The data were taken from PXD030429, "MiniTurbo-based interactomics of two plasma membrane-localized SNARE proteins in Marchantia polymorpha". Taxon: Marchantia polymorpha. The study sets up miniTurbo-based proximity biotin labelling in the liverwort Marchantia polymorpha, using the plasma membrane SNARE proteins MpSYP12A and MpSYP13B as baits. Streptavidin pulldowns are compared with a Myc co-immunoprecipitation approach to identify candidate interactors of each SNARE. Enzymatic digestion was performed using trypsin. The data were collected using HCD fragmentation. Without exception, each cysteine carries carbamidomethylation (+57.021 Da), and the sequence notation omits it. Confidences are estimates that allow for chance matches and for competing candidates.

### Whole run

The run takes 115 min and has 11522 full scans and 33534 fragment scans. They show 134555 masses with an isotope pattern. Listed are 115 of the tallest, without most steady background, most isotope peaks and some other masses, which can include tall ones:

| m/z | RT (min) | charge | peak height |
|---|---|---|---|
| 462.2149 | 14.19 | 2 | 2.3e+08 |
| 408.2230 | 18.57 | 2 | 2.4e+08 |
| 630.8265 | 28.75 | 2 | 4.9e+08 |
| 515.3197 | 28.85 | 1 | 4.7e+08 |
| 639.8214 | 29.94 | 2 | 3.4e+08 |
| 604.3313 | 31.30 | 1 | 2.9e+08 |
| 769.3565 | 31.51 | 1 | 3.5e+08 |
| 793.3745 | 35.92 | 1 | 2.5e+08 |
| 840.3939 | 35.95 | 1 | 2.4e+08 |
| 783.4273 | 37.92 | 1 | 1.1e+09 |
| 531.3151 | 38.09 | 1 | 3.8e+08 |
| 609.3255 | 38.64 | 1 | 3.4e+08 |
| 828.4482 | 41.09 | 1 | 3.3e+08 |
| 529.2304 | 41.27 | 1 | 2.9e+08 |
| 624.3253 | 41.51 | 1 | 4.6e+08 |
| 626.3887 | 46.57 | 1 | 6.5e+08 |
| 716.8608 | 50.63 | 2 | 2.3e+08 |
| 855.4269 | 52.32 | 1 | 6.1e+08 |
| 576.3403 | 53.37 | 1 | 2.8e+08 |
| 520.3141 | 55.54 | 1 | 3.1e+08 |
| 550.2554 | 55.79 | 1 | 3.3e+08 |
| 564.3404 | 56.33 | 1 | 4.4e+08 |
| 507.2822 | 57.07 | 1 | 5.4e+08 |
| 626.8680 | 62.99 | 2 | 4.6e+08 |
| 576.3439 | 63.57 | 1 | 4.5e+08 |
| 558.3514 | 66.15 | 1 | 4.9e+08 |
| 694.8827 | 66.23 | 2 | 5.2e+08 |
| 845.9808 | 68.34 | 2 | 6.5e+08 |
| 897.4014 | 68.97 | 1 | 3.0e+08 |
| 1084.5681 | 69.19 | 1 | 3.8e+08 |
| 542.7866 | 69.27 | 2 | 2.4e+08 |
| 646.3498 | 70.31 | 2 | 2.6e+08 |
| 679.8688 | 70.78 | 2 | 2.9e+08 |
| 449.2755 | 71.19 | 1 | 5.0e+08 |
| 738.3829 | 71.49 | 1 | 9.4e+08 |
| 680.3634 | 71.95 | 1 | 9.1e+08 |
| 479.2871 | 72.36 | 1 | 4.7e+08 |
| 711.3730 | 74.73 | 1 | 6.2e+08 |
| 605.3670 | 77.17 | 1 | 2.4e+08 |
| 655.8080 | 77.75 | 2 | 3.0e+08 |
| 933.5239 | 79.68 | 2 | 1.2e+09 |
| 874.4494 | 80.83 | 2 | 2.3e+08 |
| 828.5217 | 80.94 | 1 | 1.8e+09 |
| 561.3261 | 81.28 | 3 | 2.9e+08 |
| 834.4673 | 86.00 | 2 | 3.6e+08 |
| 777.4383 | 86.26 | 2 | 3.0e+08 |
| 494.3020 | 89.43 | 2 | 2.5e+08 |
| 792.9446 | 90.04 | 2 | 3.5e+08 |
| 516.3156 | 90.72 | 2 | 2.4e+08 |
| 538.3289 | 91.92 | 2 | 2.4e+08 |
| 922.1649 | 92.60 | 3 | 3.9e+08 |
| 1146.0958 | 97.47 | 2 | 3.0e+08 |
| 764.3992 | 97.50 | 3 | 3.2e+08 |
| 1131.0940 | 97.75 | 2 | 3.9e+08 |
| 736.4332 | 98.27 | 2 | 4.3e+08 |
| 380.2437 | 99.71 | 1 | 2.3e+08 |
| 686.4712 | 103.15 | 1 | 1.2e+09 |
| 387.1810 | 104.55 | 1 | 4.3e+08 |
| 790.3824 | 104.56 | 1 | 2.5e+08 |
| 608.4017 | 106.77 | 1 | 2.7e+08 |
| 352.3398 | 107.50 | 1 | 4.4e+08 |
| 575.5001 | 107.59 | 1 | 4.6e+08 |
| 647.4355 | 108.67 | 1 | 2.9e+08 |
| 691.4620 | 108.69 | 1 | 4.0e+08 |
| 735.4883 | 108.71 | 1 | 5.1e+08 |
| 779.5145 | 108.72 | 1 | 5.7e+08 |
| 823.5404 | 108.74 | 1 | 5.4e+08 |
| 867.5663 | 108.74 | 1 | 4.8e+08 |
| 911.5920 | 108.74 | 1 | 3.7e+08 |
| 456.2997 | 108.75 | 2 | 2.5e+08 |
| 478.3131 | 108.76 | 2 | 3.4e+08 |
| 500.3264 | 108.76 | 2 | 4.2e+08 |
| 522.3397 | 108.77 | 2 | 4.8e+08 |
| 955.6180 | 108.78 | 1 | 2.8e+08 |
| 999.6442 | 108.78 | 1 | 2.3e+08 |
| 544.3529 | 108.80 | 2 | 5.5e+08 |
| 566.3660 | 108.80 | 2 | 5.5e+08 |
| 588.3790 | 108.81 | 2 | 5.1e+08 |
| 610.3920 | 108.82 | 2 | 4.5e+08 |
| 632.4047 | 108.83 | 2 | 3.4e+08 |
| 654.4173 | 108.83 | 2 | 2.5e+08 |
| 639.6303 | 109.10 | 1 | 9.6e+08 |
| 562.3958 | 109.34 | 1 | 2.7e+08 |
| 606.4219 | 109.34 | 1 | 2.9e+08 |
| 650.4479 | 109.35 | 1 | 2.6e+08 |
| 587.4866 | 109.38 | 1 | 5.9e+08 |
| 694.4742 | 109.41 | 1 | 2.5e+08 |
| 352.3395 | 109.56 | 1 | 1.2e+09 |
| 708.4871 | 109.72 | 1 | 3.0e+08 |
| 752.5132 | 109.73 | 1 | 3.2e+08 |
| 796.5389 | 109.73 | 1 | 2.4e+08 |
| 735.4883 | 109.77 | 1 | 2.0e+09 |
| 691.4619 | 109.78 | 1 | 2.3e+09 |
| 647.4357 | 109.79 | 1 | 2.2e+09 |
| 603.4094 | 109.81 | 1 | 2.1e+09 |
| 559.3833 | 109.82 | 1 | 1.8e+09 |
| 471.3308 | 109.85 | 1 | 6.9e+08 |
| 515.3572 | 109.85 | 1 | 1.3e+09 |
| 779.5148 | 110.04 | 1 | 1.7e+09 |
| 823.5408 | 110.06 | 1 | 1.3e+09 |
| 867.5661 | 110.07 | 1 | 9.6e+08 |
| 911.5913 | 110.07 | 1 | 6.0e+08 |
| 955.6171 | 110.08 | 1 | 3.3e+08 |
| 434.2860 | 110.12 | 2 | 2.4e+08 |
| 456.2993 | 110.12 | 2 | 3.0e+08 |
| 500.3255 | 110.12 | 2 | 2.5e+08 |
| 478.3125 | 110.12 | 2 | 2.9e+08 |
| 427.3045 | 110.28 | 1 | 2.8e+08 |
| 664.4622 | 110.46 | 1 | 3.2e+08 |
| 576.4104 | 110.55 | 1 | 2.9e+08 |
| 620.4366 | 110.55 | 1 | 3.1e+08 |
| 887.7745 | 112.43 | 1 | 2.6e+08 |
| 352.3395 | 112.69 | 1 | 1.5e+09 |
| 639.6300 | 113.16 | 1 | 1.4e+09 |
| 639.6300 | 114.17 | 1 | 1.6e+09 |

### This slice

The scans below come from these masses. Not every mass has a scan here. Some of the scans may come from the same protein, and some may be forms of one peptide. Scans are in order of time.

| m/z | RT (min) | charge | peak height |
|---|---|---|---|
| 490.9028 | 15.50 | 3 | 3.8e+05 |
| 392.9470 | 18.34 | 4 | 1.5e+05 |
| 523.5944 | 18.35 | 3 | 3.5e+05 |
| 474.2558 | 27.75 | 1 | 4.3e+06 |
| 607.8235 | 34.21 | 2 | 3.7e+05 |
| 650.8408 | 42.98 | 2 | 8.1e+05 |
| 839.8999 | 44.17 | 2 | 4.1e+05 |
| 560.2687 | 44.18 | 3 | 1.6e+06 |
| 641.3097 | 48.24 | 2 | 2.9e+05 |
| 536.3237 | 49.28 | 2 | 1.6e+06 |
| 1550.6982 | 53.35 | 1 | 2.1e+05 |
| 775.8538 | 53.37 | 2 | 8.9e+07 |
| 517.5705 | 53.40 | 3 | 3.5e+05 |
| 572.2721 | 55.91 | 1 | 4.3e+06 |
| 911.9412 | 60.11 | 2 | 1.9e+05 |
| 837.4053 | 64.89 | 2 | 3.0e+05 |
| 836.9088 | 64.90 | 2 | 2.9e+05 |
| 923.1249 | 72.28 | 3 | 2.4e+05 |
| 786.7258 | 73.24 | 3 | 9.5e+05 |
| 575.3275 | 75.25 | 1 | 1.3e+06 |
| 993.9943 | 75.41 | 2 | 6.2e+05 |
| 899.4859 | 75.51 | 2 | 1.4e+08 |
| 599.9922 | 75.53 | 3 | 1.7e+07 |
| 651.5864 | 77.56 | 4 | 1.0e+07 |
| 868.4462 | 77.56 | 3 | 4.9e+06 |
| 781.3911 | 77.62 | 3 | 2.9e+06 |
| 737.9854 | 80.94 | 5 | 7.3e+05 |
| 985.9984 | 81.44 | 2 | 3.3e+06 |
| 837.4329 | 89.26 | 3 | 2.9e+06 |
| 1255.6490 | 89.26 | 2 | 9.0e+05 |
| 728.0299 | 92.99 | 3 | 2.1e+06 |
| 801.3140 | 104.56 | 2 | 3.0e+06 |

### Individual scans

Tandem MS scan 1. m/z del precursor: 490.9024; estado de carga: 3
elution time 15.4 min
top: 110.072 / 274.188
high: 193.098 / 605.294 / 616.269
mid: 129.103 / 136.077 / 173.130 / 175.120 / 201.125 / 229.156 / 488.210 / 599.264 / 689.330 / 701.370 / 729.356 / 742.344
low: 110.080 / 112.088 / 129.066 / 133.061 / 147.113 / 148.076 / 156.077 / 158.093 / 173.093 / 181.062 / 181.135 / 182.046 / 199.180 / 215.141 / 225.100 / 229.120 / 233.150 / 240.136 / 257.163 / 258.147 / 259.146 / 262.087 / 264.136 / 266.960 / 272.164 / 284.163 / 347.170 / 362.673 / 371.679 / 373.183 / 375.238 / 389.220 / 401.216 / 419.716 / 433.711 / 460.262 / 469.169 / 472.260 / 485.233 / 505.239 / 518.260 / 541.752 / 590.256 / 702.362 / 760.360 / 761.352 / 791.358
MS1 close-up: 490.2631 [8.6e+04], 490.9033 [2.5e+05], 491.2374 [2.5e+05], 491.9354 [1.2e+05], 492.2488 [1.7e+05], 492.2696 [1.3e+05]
Likeliest peptide: RSEDQIHSEDVR
Estimated probability: 99%
Protein: Uncharacterized protein (Mp_4g08070, A0AAF6B7M8)
Assigned peaks: 110.072: immonium H, 112.088: immonium R-NH3, 158.093: y1-NH3, 175.120: y1, 225.100: int HS, 257.163: y2-NH3, 274.188: y2, 362.673: y6-H2O^2+, 371.679: y6^2+, 373.183: b3, 389.220: y3, 433.711: b7^2+, 469.169: int HSED, 485.233: parent-NH3^3+, 488.210: b4, 518.260: y4, 541.752: b9^2+, 590.256: b10-H2O^2+, 599.264: b10^2+, 605.294: y5, 616.269: b5, 729.356: b6, 742.344: y6

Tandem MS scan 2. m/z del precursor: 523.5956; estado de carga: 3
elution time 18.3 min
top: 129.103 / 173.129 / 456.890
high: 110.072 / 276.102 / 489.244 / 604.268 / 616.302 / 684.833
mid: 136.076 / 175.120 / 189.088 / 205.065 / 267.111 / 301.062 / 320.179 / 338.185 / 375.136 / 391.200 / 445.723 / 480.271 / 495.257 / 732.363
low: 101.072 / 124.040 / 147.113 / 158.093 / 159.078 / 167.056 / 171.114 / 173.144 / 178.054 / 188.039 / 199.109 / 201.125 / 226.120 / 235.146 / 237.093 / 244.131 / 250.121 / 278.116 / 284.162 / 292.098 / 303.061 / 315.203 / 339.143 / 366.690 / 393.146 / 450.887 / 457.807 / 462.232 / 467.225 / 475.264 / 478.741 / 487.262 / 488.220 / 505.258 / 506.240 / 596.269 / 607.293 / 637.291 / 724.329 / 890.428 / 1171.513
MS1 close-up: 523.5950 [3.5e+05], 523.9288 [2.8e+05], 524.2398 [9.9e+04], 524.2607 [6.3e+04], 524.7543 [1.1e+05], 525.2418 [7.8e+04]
Likeliest peptide: SIHEEQLKDGQER
Estimated probability: 99%
Protein: Uncharacterized protein (Mp_4g08070, A0AAF6B7M8)
Assigned peaks: 101.072: immonium Q, 110.072: immonium H, 158.093: y1-NH3, 173.129: a2, 175.120: y1, 201.125: b2, 244.131: int KD, 267.111: int HE, 338.185: b3, 366.690: y6^2+, 456.890: y11^3+, 467.225: b4, 478.741: y8-NH3^2+, 487.262: y8^2+, 489.244: y4, 596.269: b5, 604.268: y5, 607.293: y10-H2O^2+, 616.302: y10^2+, 684.833: y11^2+, 724.329: b6, 732.363: y6

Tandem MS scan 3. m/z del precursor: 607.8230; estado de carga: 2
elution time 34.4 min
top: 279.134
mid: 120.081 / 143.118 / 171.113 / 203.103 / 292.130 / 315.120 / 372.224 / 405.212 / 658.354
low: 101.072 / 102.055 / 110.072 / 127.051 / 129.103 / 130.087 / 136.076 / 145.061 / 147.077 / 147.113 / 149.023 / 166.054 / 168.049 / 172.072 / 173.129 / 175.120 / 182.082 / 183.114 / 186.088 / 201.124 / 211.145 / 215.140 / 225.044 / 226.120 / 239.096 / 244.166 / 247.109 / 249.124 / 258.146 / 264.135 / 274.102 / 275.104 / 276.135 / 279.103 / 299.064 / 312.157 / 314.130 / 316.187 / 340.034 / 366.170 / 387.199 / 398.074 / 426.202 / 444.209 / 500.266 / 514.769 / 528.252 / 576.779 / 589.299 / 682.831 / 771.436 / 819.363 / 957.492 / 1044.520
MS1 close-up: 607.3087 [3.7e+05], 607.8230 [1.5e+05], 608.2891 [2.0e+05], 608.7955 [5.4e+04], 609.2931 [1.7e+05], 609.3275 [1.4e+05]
Likeliest peptide: GISGELGTQPQK
Estimated probability: 99%
Protein: Uncharacterized protein (Mp_4g08070, A0AAF6B7M8)
Assigned peaks: 101.072: immonium Q, 102.055: immonium E, 129.103: y1-H2O, 130.087: y1-NH3, 143.118: a2, 147.113: y1, 171.113: b2, 258.146: b3, 274.102: int SGE, 372.224: y3, 426.202: b5-H2O, 444.209: b5, 658.354: y6, 771.436: y7, 957.492: y9

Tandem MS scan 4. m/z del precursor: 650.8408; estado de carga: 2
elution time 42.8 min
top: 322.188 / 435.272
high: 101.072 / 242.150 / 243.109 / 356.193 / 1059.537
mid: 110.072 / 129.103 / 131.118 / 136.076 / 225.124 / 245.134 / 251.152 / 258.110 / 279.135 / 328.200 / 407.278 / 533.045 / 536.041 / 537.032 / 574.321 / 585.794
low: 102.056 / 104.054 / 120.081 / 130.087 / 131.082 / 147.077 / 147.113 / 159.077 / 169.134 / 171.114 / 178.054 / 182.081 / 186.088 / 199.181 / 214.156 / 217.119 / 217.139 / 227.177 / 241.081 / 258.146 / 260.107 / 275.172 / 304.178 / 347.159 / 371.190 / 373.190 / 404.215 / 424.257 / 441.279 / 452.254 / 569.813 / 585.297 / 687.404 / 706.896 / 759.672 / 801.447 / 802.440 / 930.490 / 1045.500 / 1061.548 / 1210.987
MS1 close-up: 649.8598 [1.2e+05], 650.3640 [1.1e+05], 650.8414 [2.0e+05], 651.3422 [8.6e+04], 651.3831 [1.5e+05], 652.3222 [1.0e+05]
Likeliest peptide: IQEENIGLEQK
Estimated probability: 99%
Protein: Uncharacterized protein (Mp_4g08070, A0AAF6B7M8)
Assigned peaks: 101.072: immonium Q, 102.056: immonium E, 129.103: y1-H2O, 130.087: y1-NH3, 147.113: y1, 214.156: a2, 225.124: b2-NH3, 242.150: b2, 258.146: y2-NH3, 275.172: y2, 371.190: b3, 404.215: y3, 574.321: y5, 585.297: y10-H2O^2+, 585.794: y10-H2O^2+ M+1, 687.404: y6, 801.447: y7, 930.490: y8, 1059.537: y9

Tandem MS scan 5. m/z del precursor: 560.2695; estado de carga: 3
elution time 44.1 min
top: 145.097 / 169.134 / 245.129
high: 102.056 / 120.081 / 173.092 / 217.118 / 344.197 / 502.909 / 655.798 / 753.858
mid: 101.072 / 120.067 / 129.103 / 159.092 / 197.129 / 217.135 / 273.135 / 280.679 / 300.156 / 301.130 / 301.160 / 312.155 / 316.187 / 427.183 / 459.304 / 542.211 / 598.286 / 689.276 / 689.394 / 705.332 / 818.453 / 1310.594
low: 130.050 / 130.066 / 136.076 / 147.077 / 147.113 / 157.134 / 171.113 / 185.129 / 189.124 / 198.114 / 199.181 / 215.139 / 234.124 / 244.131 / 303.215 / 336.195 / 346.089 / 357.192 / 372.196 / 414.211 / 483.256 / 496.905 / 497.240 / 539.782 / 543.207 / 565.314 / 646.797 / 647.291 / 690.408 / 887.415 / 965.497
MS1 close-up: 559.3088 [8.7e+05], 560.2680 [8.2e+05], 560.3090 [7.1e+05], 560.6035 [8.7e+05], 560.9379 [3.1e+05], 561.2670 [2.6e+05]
Likeliest peptide: TAPVDDDFEETGVRK
Estimated probability: 99%
Protein: Molybdopterin biosynthesis protein CNX1 (AXG93_4295s1190, A0A176WB58)
Assigned peaks: 102.056: immonium E, 120.081: immonium F, 129.103: y1-H2O, 145.097: a2, 147.113: y1, 173.092: b2, 280.679: y5^2+, 303.215: y2, 312.155: int PVD, 336.195: y6-H2O^2+, 346.089: int DDD, 427.183: int PVDD, 459.304: y4, 483.256: y8^2+, 502.909: y13^3+, 542.211: int PVDDD, 598.286: y10^2+, 646.797: y11-H2O^2+, 647.291: y11-NH3^2+, 655.798: y11^2+, 689.276: int PVDDDF, 689.394: y6, 705.332: y12^2+, 753.858: y13^2+, 965.497: y8, 1310.594: y11

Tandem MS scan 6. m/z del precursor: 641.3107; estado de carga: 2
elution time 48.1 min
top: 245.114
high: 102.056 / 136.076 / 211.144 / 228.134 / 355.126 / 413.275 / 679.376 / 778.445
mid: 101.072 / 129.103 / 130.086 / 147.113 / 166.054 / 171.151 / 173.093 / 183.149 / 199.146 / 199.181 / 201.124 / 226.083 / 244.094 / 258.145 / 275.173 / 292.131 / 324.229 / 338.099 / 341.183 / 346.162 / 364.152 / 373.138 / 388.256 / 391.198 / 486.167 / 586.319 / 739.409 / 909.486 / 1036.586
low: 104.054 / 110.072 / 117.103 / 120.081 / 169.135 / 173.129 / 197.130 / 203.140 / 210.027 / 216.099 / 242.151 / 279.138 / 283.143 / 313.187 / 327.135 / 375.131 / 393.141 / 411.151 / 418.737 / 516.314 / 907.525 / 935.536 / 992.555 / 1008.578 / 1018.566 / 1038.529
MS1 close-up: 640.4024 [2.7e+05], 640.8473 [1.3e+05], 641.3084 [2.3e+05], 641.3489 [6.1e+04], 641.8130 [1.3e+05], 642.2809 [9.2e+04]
Likeliest peptide: ENEMVYQIQK
Estimated probability: 99%
Protein: Uncharacterized protein (Mp_4g08070, A0AAF6B7M8)
Assigned peaks: 101.072: immonium Q, 102.056: a1, 104.054: immonium M, 129.103: y1-H2O, 130.086: y1-NH3, 136.076: immonium Y, 147.113: y1, 216.099: a2, 226.083: b2-H2O, 244.094: b2, 258.145: y2-NH3, 275.173: y2, 355.126: b3-H2O, 373.138: b3, 375.131: int NEM, 388.256: y3, 391.198: int VYQ, 486.167: b4-H2O, 516.314: y4, 679.376: y5, 778.445: y6, 909.486: y7, 1038.529: y8

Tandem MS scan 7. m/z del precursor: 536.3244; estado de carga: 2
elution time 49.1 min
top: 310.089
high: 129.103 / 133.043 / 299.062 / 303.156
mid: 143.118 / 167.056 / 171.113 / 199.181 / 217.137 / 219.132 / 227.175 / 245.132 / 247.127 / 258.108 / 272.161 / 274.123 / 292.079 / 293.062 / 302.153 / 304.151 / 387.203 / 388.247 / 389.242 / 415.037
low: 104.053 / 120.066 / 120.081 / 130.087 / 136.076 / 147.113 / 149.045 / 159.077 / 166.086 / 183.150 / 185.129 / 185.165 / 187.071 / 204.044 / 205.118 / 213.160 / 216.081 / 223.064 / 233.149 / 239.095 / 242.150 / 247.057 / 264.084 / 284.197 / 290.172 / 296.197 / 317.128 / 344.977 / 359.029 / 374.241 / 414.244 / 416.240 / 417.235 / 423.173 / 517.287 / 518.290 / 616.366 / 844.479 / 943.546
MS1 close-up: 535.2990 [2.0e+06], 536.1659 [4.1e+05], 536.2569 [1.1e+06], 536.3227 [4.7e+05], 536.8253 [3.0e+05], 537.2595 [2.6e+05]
Likeliest peptide: KVDILEGVAK
Estimated probability: 90%
Protein: Molybdopterin biosynthesis protein CNX1 (AXG93_4295s1190, A0A176WB58)
Assigned peaks: 129.103: y1-H2O, 130.087: y1-NH3, 147.113: y1, 374.241: y4, 616.366: y6, 844.479: y8, 943.546: y9

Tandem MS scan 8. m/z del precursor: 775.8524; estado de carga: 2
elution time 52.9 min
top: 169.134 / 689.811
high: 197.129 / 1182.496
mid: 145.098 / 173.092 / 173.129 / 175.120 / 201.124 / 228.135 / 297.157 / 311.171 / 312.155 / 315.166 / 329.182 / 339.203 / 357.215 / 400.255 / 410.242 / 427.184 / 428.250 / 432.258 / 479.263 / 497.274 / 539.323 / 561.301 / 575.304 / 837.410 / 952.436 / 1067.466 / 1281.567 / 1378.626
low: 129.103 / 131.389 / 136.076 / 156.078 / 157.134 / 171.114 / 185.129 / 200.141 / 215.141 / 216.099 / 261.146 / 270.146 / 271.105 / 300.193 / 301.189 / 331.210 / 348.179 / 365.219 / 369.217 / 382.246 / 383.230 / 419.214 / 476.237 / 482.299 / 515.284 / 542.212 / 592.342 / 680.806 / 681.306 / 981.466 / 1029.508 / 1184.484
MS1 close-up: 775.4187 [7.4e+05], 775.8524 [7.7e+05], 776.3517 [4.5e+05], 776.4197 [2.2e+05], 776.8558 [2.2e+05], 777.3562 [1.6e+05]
Against scan 5, this peptide measures about 128.10 Da lighter. Recurring here: that scan's b2. Shifted by that mass, divided by the ion's charge: scan 5's y2 to 175.120 (y1 here), y4 to 331.210 (y3 here), y6 to 561.301 (y5 here), y8 to 837.410 (y7 here), y8^2+ to 419.214 (y7^2+ here).
Likeliest peptide: TAPVDDDFEETGVR
Estimated probability: 99%
Protein: Molybdopterin biosynthesis protein CNX1 (AXG93_4295s1190, A0A176WB58)
Assigned peaks: 145.098: a2, 173.092: b2, 175.120: y1, 270.146: b3, 312.155: int PVD, 331.210: y3, 369.217: b4, 419.214: y7^2+, 427.184: int PVDD, 432.258: y4, 542.212: int PVDDD, 561.301: y5, 680.806: y12-H2O^2+, 681.306: y12-NH3^2+, 689.811: y12^2+, 837.410: y7, 952.436: y8, 1067.466: y9, 1182.496: y10, 1281.567: y11, 1378.626: y12

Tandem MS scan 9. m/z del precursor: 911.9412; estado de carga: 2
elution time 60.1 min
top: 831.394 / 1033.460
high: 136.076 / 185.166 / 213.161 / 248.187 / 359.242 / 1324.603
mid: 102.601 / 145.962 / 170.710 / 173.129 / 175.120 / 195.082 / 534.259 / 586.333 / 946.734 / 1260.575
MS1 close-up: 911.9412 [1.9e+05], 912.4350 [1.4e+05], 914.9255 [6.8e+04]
Likeliest peptide: LVYGENISDGGQDDLAR with an M+1 precursor
Estimated probability: 90%
Protein: AAA+ ATPase domain-containing protein (AXG93_2016s1270, A0A176VWR6)
Assigned peaks: 136.076: immonium Y, 175.120: y1, 185.166: a2, 213.161: b2, 359.242: y3, 831.394: y8, 1033.460: y10, 1260.575: y12

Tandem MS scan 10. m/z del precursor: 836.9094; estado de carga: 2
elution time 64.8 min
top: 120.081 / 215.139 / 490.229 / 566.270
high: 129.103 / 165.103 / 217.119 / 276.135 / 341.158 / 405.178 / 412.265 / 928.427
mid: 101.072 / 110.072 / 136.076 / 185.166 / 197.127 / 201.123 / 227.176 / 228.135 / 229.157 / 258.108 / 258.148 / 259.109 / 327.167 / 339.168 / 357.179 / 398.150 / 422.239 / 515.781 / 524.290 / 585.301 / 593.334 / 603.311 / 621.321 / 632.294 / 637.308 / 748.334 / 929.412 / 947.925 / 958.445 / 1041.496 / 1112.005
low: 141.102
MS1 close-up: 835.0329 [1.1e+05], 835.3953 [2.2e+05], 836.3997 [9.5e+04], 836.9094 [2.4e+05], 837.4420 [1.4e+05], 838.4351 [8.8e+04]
Likeliest peptide: FQELNIYQAPQHQG
Estimated probability: 99%
Protein: AAA+ ATPase domain-containing protein (AXG93_2016s1270, A0A176VWR6)
Assigned peaks: 101.072: immonium Q, 110.072: immonium H, 120.081: immonium F, 136.076: immonium Y, 228.135: int LN, 258.108: int QE, 259.109: b2-NH3, 276.135: b2, 339.168: int ELN-H2O, 341.158: y3, 357.179: int ELN, 405.178: b3, 566.270: y5, 637.308: y6, 748.334: y7-NH3, 928.427: y8

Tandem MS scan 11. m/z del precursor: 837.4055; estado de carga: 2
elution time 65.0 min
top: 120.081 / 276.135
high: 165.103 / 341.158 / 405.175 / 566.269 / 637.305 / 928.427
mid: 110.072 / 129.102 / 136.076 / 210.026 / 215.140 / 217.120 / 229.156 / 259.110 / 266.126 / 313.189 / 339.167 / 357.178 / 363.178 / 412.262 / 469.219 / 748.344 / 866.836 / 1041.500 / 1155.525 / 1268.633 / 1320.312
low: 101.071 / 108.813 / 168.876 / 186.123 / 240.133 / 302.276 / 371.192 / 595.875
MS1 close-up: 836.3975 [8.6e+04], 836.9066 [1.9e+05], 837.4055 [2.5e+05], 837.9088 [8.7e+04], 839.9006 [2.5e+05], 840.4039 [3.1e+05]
Likeliest peptide: FQELNIYQAPQHQG with an M+1 precursor
Estimated probability: 85%
Protein: AAA+ ATPase domain-containing protein (AXG93_2016s1270, A0A176VWR6)
Assigned peaks: 101.071: immonium Q, 110.072: immonium H, 120.081: immonium F, 136.076: immonium Y, 259.110: b2-NH3, 266.126: int QH, 276.135: b2, 339.167: int ELN-H2O, 341.158: y3, 357.178: int ELN, 363.178: int PQH, 371.192: int QEL, 405.175: b3, 469.219: y4, 566.269: y5, 637.305: y6, 748.344: y7-NH3, 928.427: y8, 1041.500: y9, 1268.633: y11

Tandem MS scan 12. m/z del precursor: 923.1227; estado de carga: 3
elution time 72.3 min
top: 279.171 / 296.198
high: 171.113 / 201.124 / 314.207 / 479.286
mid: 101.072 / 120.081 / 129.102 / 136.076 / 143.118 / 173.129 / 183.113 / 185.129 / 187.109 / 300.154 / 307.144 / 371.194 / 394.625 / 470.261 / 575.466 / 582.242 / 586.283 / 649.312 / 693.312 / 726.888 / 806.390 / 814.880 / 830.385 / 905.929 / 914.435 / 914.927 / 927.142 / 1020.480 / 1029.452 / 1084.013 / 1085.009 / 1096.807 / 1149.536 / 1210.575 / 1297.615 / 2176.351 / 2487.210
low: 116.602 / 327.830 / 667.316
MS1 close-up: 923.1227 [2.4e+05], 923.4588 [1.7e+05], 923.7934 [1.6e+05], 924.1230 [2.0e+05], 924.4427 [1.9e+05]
Likeliest peptide: VALDALQQTTDGTGVSPSPVHESGLCK
Estimated probability: 90%
Protein: DRBM domain-containing protein (AXG93_3756s1210, A0A176VI63)
Assigned peaks: 101.072: immonium Q, 129.102: y1-H2O, 143.118: a2, 171.113: b2, 300.154: int ALD, 307.144: y2, 371.194: int ALDA, 470.261: b5, 649.312: y12^2+, 693.312: y6, 806.390: y16^2+, 830.385: y7, 905.929: y18-NH3^2+, 914.435: y18^2+, 1020.480: y20-NH3^2+, 1084.013: y21-H2O^2+, 1149.536: y22^2+, 1210.575: y11, 1297.615: y12

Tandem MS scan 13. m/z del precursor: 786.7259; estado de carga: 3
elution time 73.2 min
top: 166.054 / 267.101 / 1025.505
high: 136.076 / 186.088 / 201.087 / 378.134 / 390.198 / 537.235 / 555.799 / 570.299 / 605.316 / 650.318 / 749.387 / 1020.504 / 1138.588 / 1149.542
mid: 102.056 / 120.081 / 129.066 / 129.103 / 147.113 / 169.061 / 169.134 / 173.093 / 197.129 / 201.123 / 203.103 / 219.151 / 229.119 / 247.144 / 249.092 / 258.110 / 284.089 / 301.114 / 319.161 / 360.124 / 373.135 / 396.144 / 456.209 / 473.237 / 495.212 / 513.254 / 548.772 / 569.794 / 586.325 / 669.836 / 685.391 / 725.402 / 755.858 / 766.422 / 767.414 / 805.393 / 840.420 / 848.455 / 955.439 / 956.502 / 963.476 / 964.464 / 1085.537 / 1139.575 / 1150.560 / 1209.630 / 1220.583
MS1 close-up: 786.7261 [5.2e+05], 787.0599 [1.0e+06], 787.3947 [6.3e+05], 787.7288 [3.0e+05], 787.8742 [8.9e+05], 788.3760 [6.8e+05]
Likeliest peptide: GQDIRPVGSDIAEGDVVLM(+15.99)AGDK
Estimated probability: 99%
Protein: Molybdopterin biosynthesis protein CNX1 (AXG93_4295s1190, A0A176WB58)
Assigned peaks: 102.056: immonium E, 129.066: int AG, 129.103: y1-H2O, 147.113: y1, 169.061: b2-NH3, 169.134: int PV-CO, 173.093: int AE-CO, 186.088: b2, 197.129: int PV, 201.087: int AE, 201.123: int DI-CO, 229.119: int DI, 258.110: int AEG, 284.089: b3-NH3, 301.114: b3, 319.161: y3, 373.135: int AEGD, 390.198: y4, 456.209: int PVGSD, 473.237: y9-H2O^2+, 513.254: b10^2+, 537.235: y5, 569.794: b11^2+, 570.299: b5, 605.316: b12^2+, 650.318: y6, 669.836: b13^2+, 685.391: y7-CH4SO, 749.387: y7, 755.858: b15^2+, 766.422: b7, 805.393: b16^2+, 848.455: y8, 956.502: y10-CH4SO, 963.476: y9, 1020.504: y10, 1025.505: b10, 1138.588: b11, 1149.542: y11, 1209.630: b12, 1220.583: y12

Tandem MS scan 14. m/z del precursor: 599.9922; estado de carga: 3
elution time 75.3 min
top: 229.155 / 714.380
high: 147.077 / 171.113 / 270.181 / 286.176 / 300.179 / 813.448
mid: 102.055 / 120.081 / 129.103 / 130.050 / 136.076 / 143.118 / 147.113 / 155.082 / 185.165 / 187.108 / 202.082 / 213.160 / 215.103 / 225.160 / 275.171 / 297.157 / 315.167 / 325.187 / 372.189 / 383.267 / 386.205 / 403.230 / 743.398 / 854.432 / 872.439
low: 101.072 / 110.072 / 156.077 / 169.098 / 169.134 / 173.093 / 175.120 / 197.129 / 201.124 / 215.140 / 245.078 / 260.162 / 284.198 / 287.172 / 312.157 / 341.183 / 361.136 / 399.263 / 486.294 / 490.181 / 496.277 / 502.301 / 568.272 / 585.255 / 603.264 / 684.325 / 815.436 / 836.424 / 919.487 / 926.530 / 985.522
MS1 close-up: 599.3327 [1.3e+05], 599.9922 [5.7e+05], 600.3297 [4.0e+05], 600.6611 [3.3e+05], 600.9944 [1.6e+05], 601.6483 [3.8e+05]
Likeliest peptide: VAVLSTGDELVDPVQGAK
Estimated probability: 99%
Protein: Molybdopterin biosynthesis protein CNX1 (AXG93_4295s1190, A0A176WB58)
Assigned peaks: 101.072: immonium Q, 102.055: immonium E, 129.103: y1-H2O, 143.118: a2, 147.113: y1, 169.134: int PV-CO, 171.113: b2, 185.165: int VL-CO, 187.108: int VD-CO, 197.129: int PV, 201.124: y2-NH3, 213.160: int VL, 215.103: int VD, 245.078: int DE, 270.181: b3, 275.171: y3, 284.198: int AVL, 300.179: y6^2+, 312.157: int VDP, 325.187: int PVQ, 361.136: int STGD, 383.267: b4, 386.205: y4-NH3, 403.230: y4, 502.301: y5, 714.380: y7, 743.398: b8, 813.448: y8, 854.432: b9-H2O, 872.439: b9, 926.530: y9, 985.522: b10

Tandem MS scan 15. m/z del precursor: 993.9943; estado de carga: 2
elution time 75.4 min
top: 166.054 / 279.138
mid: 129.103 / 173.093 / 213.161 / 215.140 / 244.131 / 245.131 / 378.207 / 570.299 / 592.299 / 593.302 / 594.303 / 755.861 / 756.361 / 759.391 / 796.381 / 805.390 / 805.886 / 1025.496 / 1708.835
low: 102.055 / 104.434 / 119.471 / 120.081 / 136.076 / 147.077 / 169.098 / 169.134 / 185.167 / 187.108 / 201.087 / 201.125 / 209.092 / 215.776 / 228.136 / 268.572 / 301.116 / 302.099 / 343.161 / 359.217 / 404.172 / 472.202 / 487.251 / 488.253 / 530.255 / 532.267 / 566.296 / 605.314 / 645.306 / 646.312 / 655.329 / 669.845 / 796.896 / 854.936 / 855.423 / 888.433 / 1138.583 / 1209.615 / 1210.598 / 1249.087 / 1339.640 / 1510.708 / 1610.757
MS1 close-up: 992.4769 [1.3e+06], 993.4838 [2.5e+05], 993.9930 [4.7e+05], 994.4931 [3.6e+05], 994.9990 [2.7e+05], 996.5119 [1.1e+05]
Relative to scan 13, the neutral mass is about 371.18 Da lighter. Recurring here: scan 13's b5, b10, b11, b12, b12^2+, b13^2+, b15^2+ and b16^2+. Shifted by that mass: that scan's y5 to 166.054 (y1 here), y6 to 279.138 (y2 here), y7 to 378.207 (y3 here), y9 to 592.299 (y5 here).
Likeliest peptide: GQDIRPVGSDIAEGDVVLM(+15.99)
Estimated probability: 99%
Protein: Molybdopterin biosynthesis protein CNX1 (AXG93_4295s1190, A0A176WB58)
Assigned peaks: 102.055: immonium E, 166.054: y1, 173.093: int AE-CO, 185.167: int VL-CO, 201.087: int AE, 213.161: int VL, 215.140: y2-CH4SO, 244.131: int VGS, 279.138: y2, 301.116: b3, 302.099: int EGD, 378.207: y3, 570.299: b5, 592.299: y5, 605.314: b12^2+, 669.845: b13^2+, 755.861: b15^2+, 756.361: b15^2+ M+1, 796.381: b16-H2O^2+, 796.896: b16-NH3^2+, 805.390: b16^2+, 805.886: b16^2+ M+1, 854.936: b17^2+, 1025.496: b10, 1138.583: b11, 1209.615: b12, 1510.708: b15, 1708.835: b17

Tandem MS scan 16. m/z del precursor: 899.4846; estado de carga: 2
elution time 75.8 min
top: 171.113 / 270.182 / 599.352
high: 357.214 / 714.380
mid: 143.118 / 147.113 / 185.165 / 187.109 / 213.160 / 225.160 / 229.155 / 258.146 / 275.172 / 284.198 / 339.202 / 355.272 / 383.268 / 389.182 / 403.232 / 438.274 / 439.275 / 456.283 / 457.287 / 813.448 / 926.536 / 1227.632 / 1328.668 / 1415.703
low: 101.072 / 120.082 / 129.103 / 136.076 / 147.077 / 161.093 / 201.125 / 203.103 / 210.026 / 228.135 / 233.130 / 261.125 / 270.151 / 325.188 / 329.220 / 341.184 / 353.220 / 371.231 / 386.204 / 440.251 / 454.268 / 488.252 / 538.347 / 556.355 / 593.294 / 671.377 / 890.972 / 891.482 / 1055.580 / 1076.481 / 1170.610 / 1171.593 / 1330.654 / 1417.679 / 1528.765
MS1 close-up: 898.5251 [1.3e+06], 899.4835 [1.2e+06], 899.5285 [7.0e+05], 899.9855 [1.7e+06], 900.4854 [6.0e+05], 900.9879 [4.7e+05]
The same neutral mass as scan 14, in a different charge state and at about the same time. Shared peaks include that scan's b3, b4, y1, y3, y4, y7, y8 and y9.
Likeliest peptide: VAVLSTGDELVDPVQGAK
Estimated probability: 99%
Protein: Molybdopterin biosynthesis protein CNX1 (AXG93_4295s1190, A0A176WB58)
Assigned peaks: 101.072: immonium Q, 129.103: y1-H2O, 143.118: a2, 147.113: y1, 171.113: b2, 185.165: int VL-CO, 201.125: y2-NH3, 213.160: int VL, 228.135: int VQ, 258.146: y3-NH3, 270.182: b3, 275.172: y3, 284.198: int AVL, 325.188: int PVQ, 355.272: a4, 371.231: int AVLS, 383.268: b4, 386.204: y4-NH3, 403.232: y4, 599.352: y6, 714.380: y7, 813.448: y8, 890.972: parent-NH3^2+, 926.536: y9, 1055.580: y10, 1170.610: y11, 1227.632: y12, 1328.668: y13, 1415.703: y14

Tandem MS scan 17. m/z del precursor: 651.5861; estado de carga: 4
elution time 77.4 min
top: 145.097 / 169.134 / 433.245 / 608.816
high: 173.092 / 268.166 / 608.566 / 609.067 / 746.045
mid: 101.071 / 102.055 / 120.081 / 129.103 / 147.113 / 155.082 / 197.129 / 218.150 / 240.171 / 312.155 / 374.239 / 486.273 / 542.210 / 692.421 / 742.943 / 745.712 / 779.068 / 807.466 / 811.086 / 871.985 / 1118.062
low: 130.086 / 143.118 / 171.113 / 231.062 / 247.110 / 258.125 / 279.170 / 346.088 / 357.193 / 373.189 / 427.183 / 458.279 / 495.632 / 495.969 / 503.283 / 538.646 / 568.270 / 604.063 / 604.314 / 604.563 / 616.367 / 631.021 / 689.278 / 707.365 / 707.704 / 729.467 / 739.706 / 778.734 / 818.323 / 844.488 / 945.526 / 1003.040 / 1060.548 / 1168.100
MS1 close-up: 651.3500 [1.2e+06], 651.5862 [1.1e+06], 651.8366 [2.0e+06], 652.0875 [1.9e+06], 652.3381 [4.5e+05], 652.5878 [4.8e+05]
Compared with scan 5, this peptide measures about 924.53 Da heavier. The peaks in common include that scan's b2 and y1. Shifted by that mass, divided by the ion's charge: scan 5's y5^2+ to 742.943 (y14^2+ here), y8^2+ to 945.526 (y17^2+ here), y10^2+ to 1060.548 (y19^2+ here), y11^2+ to 1118.062 (y20^2+ here), y13^3+ to 811.086 (y22^3+ here).
Likeliest peptide: TAPVDDDFEETGVRKVDILEGVAK
Estimated probability: 99%
Protein: Molybdopterin biosynthesis protein CNX1 (AXG93_4295s1190, A0A176WB58)
Assigned peaks: 102.055: immonium E, 120.081: immonium F, 129.103: y1-H2O, 130.086: y1-NH3, 145.097: a2, 147.113: y1, 155.082: b2-H2O, 173.092: b2, 218.150: y2, 268.166: int APV, 312.155: int PVD, 346.088: int DDD, 374.239: y4, 427.183: int PVDD, 495.632: y14^3+, 495.969: y14^3+ M+1, 503.283: y5, 538.646: y15^3+, 542.210: int PVDDD, 608.566: y22^4+, 608.816: y22^4+ M+1, 609.067: y22^4+ M+2, 616.367: y6, 689.278: int PVDDDF, 692.421: y13^2+, 707.365: y19^3+, 707.704: y19^3+ M+1, 742.943: y14^2+, 745.712: y20^3+, 746.045: y20^3+ M+1, 778.734: y21^3+, 779.068: y21^3+ M+1, 807.466: y15^2+, 811.086: y22^3+, 871.985: y16^2+, 945.526: y17^2+, 1003.040: y18^2+, 1060.548: y19^2+, 1118.062: y20^2+

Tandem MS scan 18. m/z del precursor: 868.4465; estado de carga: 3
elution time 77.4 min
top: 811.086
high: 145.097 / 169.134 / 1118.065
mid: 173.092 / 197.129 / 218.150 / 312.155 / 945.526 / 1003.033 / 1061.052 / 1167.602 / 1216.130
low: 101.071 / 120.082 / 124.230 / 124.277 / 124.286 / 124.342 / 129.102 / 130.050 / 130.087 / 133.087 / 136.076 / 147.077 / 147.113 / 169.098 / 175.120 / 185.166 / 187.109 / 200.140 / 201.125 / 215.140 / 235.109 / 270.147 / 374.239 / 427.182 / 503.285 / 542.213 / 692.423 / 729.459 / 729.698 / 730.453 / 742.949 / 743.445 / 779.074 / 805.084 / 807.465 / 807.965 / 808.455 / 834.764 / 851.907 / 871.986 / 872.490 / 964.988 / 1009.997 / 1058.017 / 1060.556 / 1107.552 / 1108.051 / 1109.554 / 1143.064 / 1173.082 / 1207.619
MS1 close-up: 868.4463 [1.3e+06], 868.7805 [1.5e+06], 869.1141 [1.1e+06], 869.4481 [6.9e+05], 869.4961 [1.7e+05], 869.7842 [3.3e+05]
Same neutral mass as scan 17, at another charge and at about the same time. Shared peaks include scan 17's y14^2+, y15^2+, y16^2+, y17^2+, y18^2+, y19^2+, y20^2+ and y22^3+.
Likeliest peptide: TAPVDDDFEETGVRKVDILEGVAK
Estimated probability: 99%
Protein: Molybdopterin biosynthesis protein CNX1 (AXG93_4295s1190, A0A176WB58)
Assigned peaks: 120.082: immonium F, 129.102: y1-H2O, 130.087: y1-NH3, 145.097: a2, 147.113: y1, 169.098: int AP, 169.134: int PV-CO, 173.092: b2, 197.129: int PV, 200.140: y2-H2O, 201.125: y2-NH3, 218.150: y2, 270.147: b3, 312.155: int PVD, 374.239: y4, 427.182: int PVDD, 503.285: y5, 542.213: int PVDDD, 692.423: y13^2+, 729.459: y7, 742.949: y14^2+, 743.445: y14^2+ M+1, 807.465: y15^2+, 807.965: y15^2+ M+1, 811.086: y22^3+, 834.764: y23^3+, 871.986: y16^2+, 872.490: y16^2+ M+1, 945.526: y17^2+, 1003.033: y18^2+, 1060.556: y19^2+, 1061.052: y19^2+ M+1, 1109.554: y20-NH3^2+, 1118.065: y20^2+, 1167.602: y21^2+, 1207.619: y22-NH3^2+, 1216.130: y22^2+

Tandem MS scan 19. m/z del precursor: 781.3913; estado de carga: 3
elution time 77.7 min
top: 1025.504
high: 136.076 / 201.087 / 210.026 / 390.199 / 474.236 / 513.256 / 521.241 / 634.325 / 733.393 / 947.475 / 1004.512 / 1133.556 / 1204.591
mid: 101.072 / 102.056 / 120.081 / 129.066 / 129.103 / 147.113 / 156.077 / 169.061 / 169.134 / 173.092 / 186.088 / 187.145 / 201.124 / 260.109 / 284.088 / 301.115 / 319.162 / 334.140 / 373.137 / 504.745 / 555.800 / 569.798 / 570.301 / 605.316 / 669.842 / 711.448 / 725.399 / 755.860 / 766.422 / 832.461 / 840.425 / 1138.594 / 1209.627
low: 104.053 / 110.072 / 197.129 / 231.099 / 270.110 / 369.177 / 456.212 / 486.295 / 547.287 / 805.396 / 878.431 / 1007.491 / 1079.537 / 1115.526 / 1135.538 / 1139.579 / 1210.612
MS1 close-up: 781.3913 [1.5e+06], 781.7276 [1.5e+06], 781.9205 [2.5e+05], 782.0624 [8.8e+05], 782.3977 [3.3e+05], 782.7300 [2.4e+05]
Compared with scan 13, the neutral mass is about 16.00 Da lighter. Shared peaks include scan 13's b12, b12^2+, b13^2+, b15^2+, b16^2+, y1, y3 and y4. Moved by the same mass: that scan's y5 to 521.241, y6 to 634.325, y7 to 733.393, y8 to 832.461, y10 to 1004.512.
Likeliest peptide: GQDIRPVGSDIAEGDVVLMAGDK
Estimated probability: 99%
Protein: Molybdopterin biosynthesis protein CNX1 (AXG93_4295s1190, A0A176WB58)
Assigned peaks: 101.072: immonium Q, 102.056: immonium E, 104.053: immonium M, 129.066: int AG, 129.103: y1-H2O, 147.113: y1, 169.061: b2-NH3, 169.134: int PV-CO, 173.092: int AE-CO, 186.088: b2, 197.129: int PV, 201.087: int AE, 260.109: int MAG, 284.088: b3-NH3, 301.115: b3, 319.162: y3, 373.137: int AEGD, 390.199: y4, 456.212: int PVGSD, 504.745: b10-NH3^2+, 513.256: b10^2+, 521.241: y5, 569.798: b11^2+, 570.301: b5, 605.316: b12^2+, 634.325: y6, 669.842: b13^2+, 733.393: y7, 755.860: b15^2+, 766.422: b7, 805.396: b16^2+, 832.461: y8, 878.431: y18-NH3^2+, 1004.512: y10, 1007.491: b10-H2O, 1025.504: b10, 1133.556: y11, 1138.594: b11, 1204.591: y12, 1209.627: b12

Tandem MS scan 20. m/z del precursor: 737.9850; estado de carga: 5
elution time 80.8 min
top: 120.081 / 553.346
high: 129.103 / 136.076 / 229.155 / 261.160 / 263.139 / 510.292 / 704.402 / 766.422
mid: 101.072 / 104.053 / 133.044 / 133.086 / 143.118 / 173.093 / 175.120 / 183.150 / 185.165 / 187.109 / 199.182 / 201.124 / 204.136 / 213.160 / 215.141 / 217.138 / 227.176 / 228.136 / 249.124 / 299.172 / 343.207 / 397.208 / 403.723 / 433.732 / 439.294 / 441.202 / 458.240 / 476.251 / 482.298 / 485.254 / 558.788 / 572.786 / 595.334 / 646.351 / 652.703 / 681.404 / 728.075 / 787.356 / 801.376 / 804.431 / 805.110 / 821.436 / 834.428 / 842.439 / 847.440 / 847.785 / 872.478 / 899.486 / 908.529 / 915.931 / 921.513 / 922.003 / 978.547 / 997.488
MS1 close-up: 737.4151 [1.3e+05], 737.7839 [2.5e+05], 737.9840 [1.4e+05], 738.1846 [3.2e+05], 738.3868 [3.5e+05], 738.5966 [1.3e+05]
Likeliest peptide: none found

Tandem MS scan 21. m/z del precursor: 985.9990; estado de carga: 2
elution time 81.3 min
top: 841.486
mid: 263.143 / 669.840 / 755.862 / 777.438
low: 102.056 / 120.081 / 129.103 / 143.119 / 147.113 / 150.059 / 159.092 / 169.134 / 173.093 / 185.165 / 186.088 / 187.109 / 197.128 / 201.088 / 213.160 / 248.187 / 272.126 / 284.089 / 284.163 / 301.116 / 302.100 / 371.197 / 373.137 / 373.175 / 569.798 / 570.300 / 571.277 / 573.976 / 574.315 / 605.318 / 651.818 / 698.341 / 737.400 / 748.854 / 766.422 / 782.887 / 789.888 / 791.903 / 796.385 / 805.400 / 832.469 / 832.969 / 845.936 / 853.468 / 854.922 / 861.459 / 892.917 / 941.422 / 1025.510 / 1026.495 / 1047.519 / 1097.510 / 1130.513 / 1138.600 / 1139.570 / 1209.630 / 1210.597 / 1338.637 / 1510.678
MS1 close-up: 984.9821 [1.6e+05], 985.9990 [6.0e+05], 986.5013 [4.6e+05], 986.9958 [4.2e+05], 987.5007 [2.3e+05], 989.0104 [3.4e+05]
Relative to scan 15, this peptide measures about 15.99 Da lighter. Recurring here: scan 15's b10, b11, b12, b12^2+, b13^2+, b15^2+, b16^2+ and b17^2+. Shifted by that mass: that scan's y1 to 150.059, y2 to 263.143.
Likeliest peptide: GQDIRPVGSDIAEGDVVLM
Estimated probability: 99%
Protein: Molybdopterin biosynthesis protein CNX1 (AXG93_4295s1190, A0A176WB58)
Assigned peaks: 102.056: immonium E, 150.059: y1, 186.088: b2, 263.143: y2, 272.126: int GDV, 284.089: b3-NH3, 301.116: b3, 302.100: int EGD, 371.197: int IAEG, 373.137: int AEGD, 373.175: int GSDI, 569.798: b11^2+, 570.300: b5, 605.318: b12^2+, 669.840: b13^2+, 698.341: b14^2+, 755.862: b15^2+, 766.422: b7, 796.385: b16-H2O^2+, 805.400: b16^2+, 845.936: b17-H2O^2+, 854.922: b17^2+, 1025.510: b10, 1138.600: b11, 1209.630: b12

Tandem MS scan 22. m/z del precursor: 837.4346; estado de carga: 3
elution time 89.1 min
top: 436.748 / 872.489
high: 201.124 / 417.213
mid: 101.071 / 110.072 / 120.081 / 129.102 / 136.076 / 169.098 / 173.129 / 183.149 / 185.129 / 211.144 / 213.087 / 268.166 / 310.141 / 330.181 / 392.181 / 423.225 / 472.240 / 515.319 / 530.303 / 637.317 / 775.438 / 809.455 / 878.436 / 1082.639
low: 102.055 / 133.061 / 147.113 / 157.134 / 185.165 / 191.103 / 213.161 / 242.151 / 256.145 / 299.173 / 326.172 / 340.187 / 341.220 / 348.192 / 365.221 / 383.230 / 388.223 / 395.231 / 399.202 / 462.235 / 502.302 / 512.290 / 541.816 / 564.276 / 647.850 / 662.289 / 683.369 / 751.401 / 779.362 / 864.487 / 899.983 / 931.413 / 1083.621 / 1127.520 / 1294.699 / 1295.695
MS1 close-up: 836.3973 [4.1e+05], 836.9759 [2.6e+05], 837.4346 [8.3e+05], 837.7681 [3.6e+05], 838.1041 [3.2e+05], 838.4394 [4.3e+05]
Likeliest peptide: ALGCTLAEDLTAPDPLPPYPASIK
Estimated probability: 90%
Protein: Molybdopterin biosynthesis protein CNX1 (AXG93_4295s1190, A0A176WB58)
Assigned peaks: 102.055: immonium E, 129.102: y1-H2O, 136.076: immonium Y, 147.113: y1, 157.134: a2, 185.129: b2, 201.124: y4-NH3^2+, 242.151: b3, 310.141: int PDP, 326.172: int DPL, 383.230: int LTAP, 388.223: y7^2+, 423.225: int PDPL, 436.748: y8^2+, 515.319: y5, 541.816: y10^2+, 647.850: y12^2+, 683.369: y13^2+, 775.438: y7, 872.489: y8, 931.413: b9, 1082.639: y10, 1294.699: y12, 1295.695: y12 M+1

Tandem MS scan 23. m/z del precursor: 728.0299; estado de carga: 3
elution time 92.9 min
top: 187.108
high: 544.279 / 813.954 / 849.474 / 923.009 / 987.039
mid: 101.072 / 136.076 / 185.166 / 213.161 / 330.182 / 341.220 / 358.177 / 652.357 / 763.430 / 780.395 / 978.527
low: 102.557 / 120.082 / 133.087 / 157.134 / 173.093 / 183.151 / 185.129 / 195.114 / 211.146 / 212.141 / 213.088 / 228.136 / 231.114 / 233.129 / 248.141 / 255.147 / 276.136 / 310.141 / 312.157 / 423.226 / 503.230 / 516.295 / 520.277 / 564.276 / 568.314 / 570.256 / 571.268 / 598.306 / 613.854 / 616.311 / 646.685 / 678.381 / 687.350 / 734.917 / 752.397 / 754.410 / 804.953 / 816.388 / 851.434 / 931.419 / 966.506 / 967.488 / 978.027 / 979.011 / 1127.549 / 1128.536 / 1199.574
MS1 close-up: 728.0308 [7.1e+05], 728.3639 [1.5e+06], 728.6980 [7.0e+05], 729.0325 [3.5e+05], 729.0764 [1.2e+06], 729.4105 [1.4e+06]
Relative to scan 22, this peptide measures about 328.21 Da lighter. Recurring here: that scan's b2 and b9. Shifted by that mass: scan 22's y5 to 187.108 (y2 here), y8 to 544.279 (y5 here), y10 to 754.410 (y7 here), y12 to 966.506 (y9 here).
Likeliest peptide: ALGCTLAEDLTAPDPLPPYPA
Estimated probability: 99%
Protein: Molybdopterin biosynthesis protein CNX1 (AXG93_4295s1190, A0A176WB58)
Assigned peaks: 136.076: immonium Y, 157.134: a2, 185.129: b2, 187.108: y2, 310.141: int PDP, 358.177: int PPY, 423.226: int PDPL, 503.230: b5, 520.277: int PDPLP, 544.279: y5, 568.314: int PLPPY, 598.306: b6-H2O, 616.311: b6, 687.350: b7, 754.410: y7, 816.388: b8, 851.434: y8-H2O, 931.419: b9, 966.506: y9, 1127.549: b11-H2O

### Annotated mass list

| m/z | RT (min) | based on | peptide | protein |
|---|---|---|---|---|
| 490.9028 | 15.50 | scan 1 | RSEDQIHSEDVR | Uncharacterized protein (A0AAF6B7M8) |
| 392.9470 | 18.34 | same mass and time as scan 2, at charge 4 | SIHEEQLKDGQER | Uncharacterized protein (A0AAF6B7M8) |
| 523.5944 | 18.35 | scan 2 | SIHEEQLKDGQER | Uncharacterized protein (A0AAF6B7M8) |
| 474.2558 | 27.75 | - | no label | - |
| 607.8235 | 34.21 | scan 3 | GISGELGTQPQK | Uncharacterized protein (A0AAF6B7M8) |
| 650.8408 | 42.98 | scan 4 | IQEENIGLEQK | Uncharacterized protein (A0AAF6B7M8) |
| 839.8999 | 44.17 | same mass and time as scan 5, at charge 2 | TAPVDDDFEETGVRK | Molybdopterin biosynthesis protein CNX1 (A0A176WB58) |
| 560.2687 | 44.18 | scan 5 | TAPVDDDFEETGVRK | Molybdopterin biosynthesis protein CNX1 (A0A176WB58) |
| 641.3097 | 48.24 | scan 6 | ENEMVYQIQK | Uncharacterized protein (A0AAF6B7M8) |
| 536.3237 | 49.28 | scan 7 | KVDILEGVAK | Molybdopterin biosynthesis protein CNX1 (A0A176WB58) |
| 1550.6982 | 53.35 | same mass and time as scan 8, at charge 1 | TAPVDDDFEETGVR | Molybdopterin biosynthesis protein CNX1 (A0A176WB58) |
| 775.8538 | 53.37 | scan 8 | TAPVDDDFEETGVR | Molybdopterin biosynthesis protein CNX1 (A0A176WB58) |
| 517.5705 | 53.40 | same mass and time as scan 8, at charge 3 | TAPVDDDFEETGVR | Molybdopterin biosynthesis protein CNX1 (A0A176WB58) |
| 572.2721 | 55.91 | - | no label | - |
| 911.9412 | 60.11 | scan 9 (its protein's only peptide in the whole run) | LVYGENISDGGQDDLAR with an M+1 precursor | AAA+ ATPase domain-containing protein (A0A176VWR6) (rests on one peptide) |
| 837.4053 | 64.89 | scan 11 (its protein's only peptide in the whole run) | FQELNIYQAPQHQG with an M+1 precursor | AAA+ ATPase domain-containing protein (A0A176VWR6) (rests on one peptide) |
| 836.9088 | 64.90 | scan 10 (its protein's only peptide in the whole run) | FQELNIYQAPQHQG | AAA+ ATPase domain-containing protein (A0A176VWR6) (rests on one peptide) |
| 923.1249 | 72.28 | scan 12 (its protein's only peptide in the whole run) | VALDALQQTTDGTGVSPSPVHESGLCK | DRBM domain-containing protein (A0A176VI63) (rests on one peptide) |
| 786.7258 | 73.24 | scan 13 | GQDIRPVGSDIAEGDVVLM(+15.99)AGDK | Molybdopterin biosynthesis protein CNX1 (A0A176WB58) |
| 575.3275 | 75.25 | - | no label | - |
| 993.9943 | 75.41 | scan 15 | GQDIRPVGSDIAEGDVVLM(+15.99) | Molybdopterin biosynthesis protein CNX1 (A0A176WB58) |
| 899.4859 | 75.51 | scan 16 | VAVLSTGDELVDPVQGAK | Molybdopterin biosynthesis protein CNX1 (A0A176WB58) |
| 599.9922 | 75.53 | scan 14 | VAVLSTGDELVDPVQGAK | Molybdopterin biosynthesis protein CNX1 (A0A176WB58) |
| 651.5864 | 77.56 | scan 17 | TAPVDDDFEETGVRKVDILEGVAK | Molybdopterin biosynthesis protein CNX1 (A0A176WB58) |
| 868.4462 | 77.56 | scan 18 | TAPVDDDFEETGVRKVDILEGVAK | Molybdopterin biosynthesis protein CNX1 (A0A176WB58) |
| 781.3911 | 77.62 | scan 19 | GQDIRPVGSDIAEGDVVLMAGDK | Molybdopterin biosynthesis protein CNX1 (A0A176WB58) |
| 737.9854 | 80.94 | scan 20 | no label | - |
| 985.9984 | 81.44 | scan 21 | GQDIRPVGSDIAEGDVVLM | Molybdopterin biosynthesis protein CNX1 (A0A176WB58) |
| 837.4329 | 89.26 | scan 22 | ALGCTLAEDLTAPDPLPPYPASIK | Molybdopterin biosynthesis protein CNX1 (A0A176WB58) |
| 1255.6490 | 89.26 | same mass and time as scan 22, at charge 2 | ALGCTLAEDLTAPDPLPPYPASIK | Molybdopterin biosynthesis protein CNX1 (A0A176WB58) |
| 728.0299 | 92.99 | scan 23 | ALGCTLAEDLTAPDPLPPYPA | Molybdopterin biosynthesis protein CNX1 (A0A176WB58) |
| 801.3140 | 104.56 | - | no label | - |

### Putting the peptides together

- Scans 1, 2, 3, 4 and 6: 5 peptides of Uncharacterized protein (Mp_4g08070, A0AAF6B7M8). These scans cover residues 285-297, 363-383, 541-552 and 586-597 of its 735 residues.
- Scans 5, 7, 8, 13, 14, 15, 16, 17, 18, 19, 21, 22 and 23: 9 peptides of Molybdopterin biosynthesis protein CNX1 (AXG93_4295s1190, A0A176WB58). These scans cover residues 45-68, 95-141 and 166-183 of its 672 residues.
- Scans 9, 10 and 11: 2 peptides of AAA+ ATPase domain-containing protein (AXG93_2016s1270, A0A176VWR6). These scans cover residues 915-931 and 1077-1090 of its 1090 residues.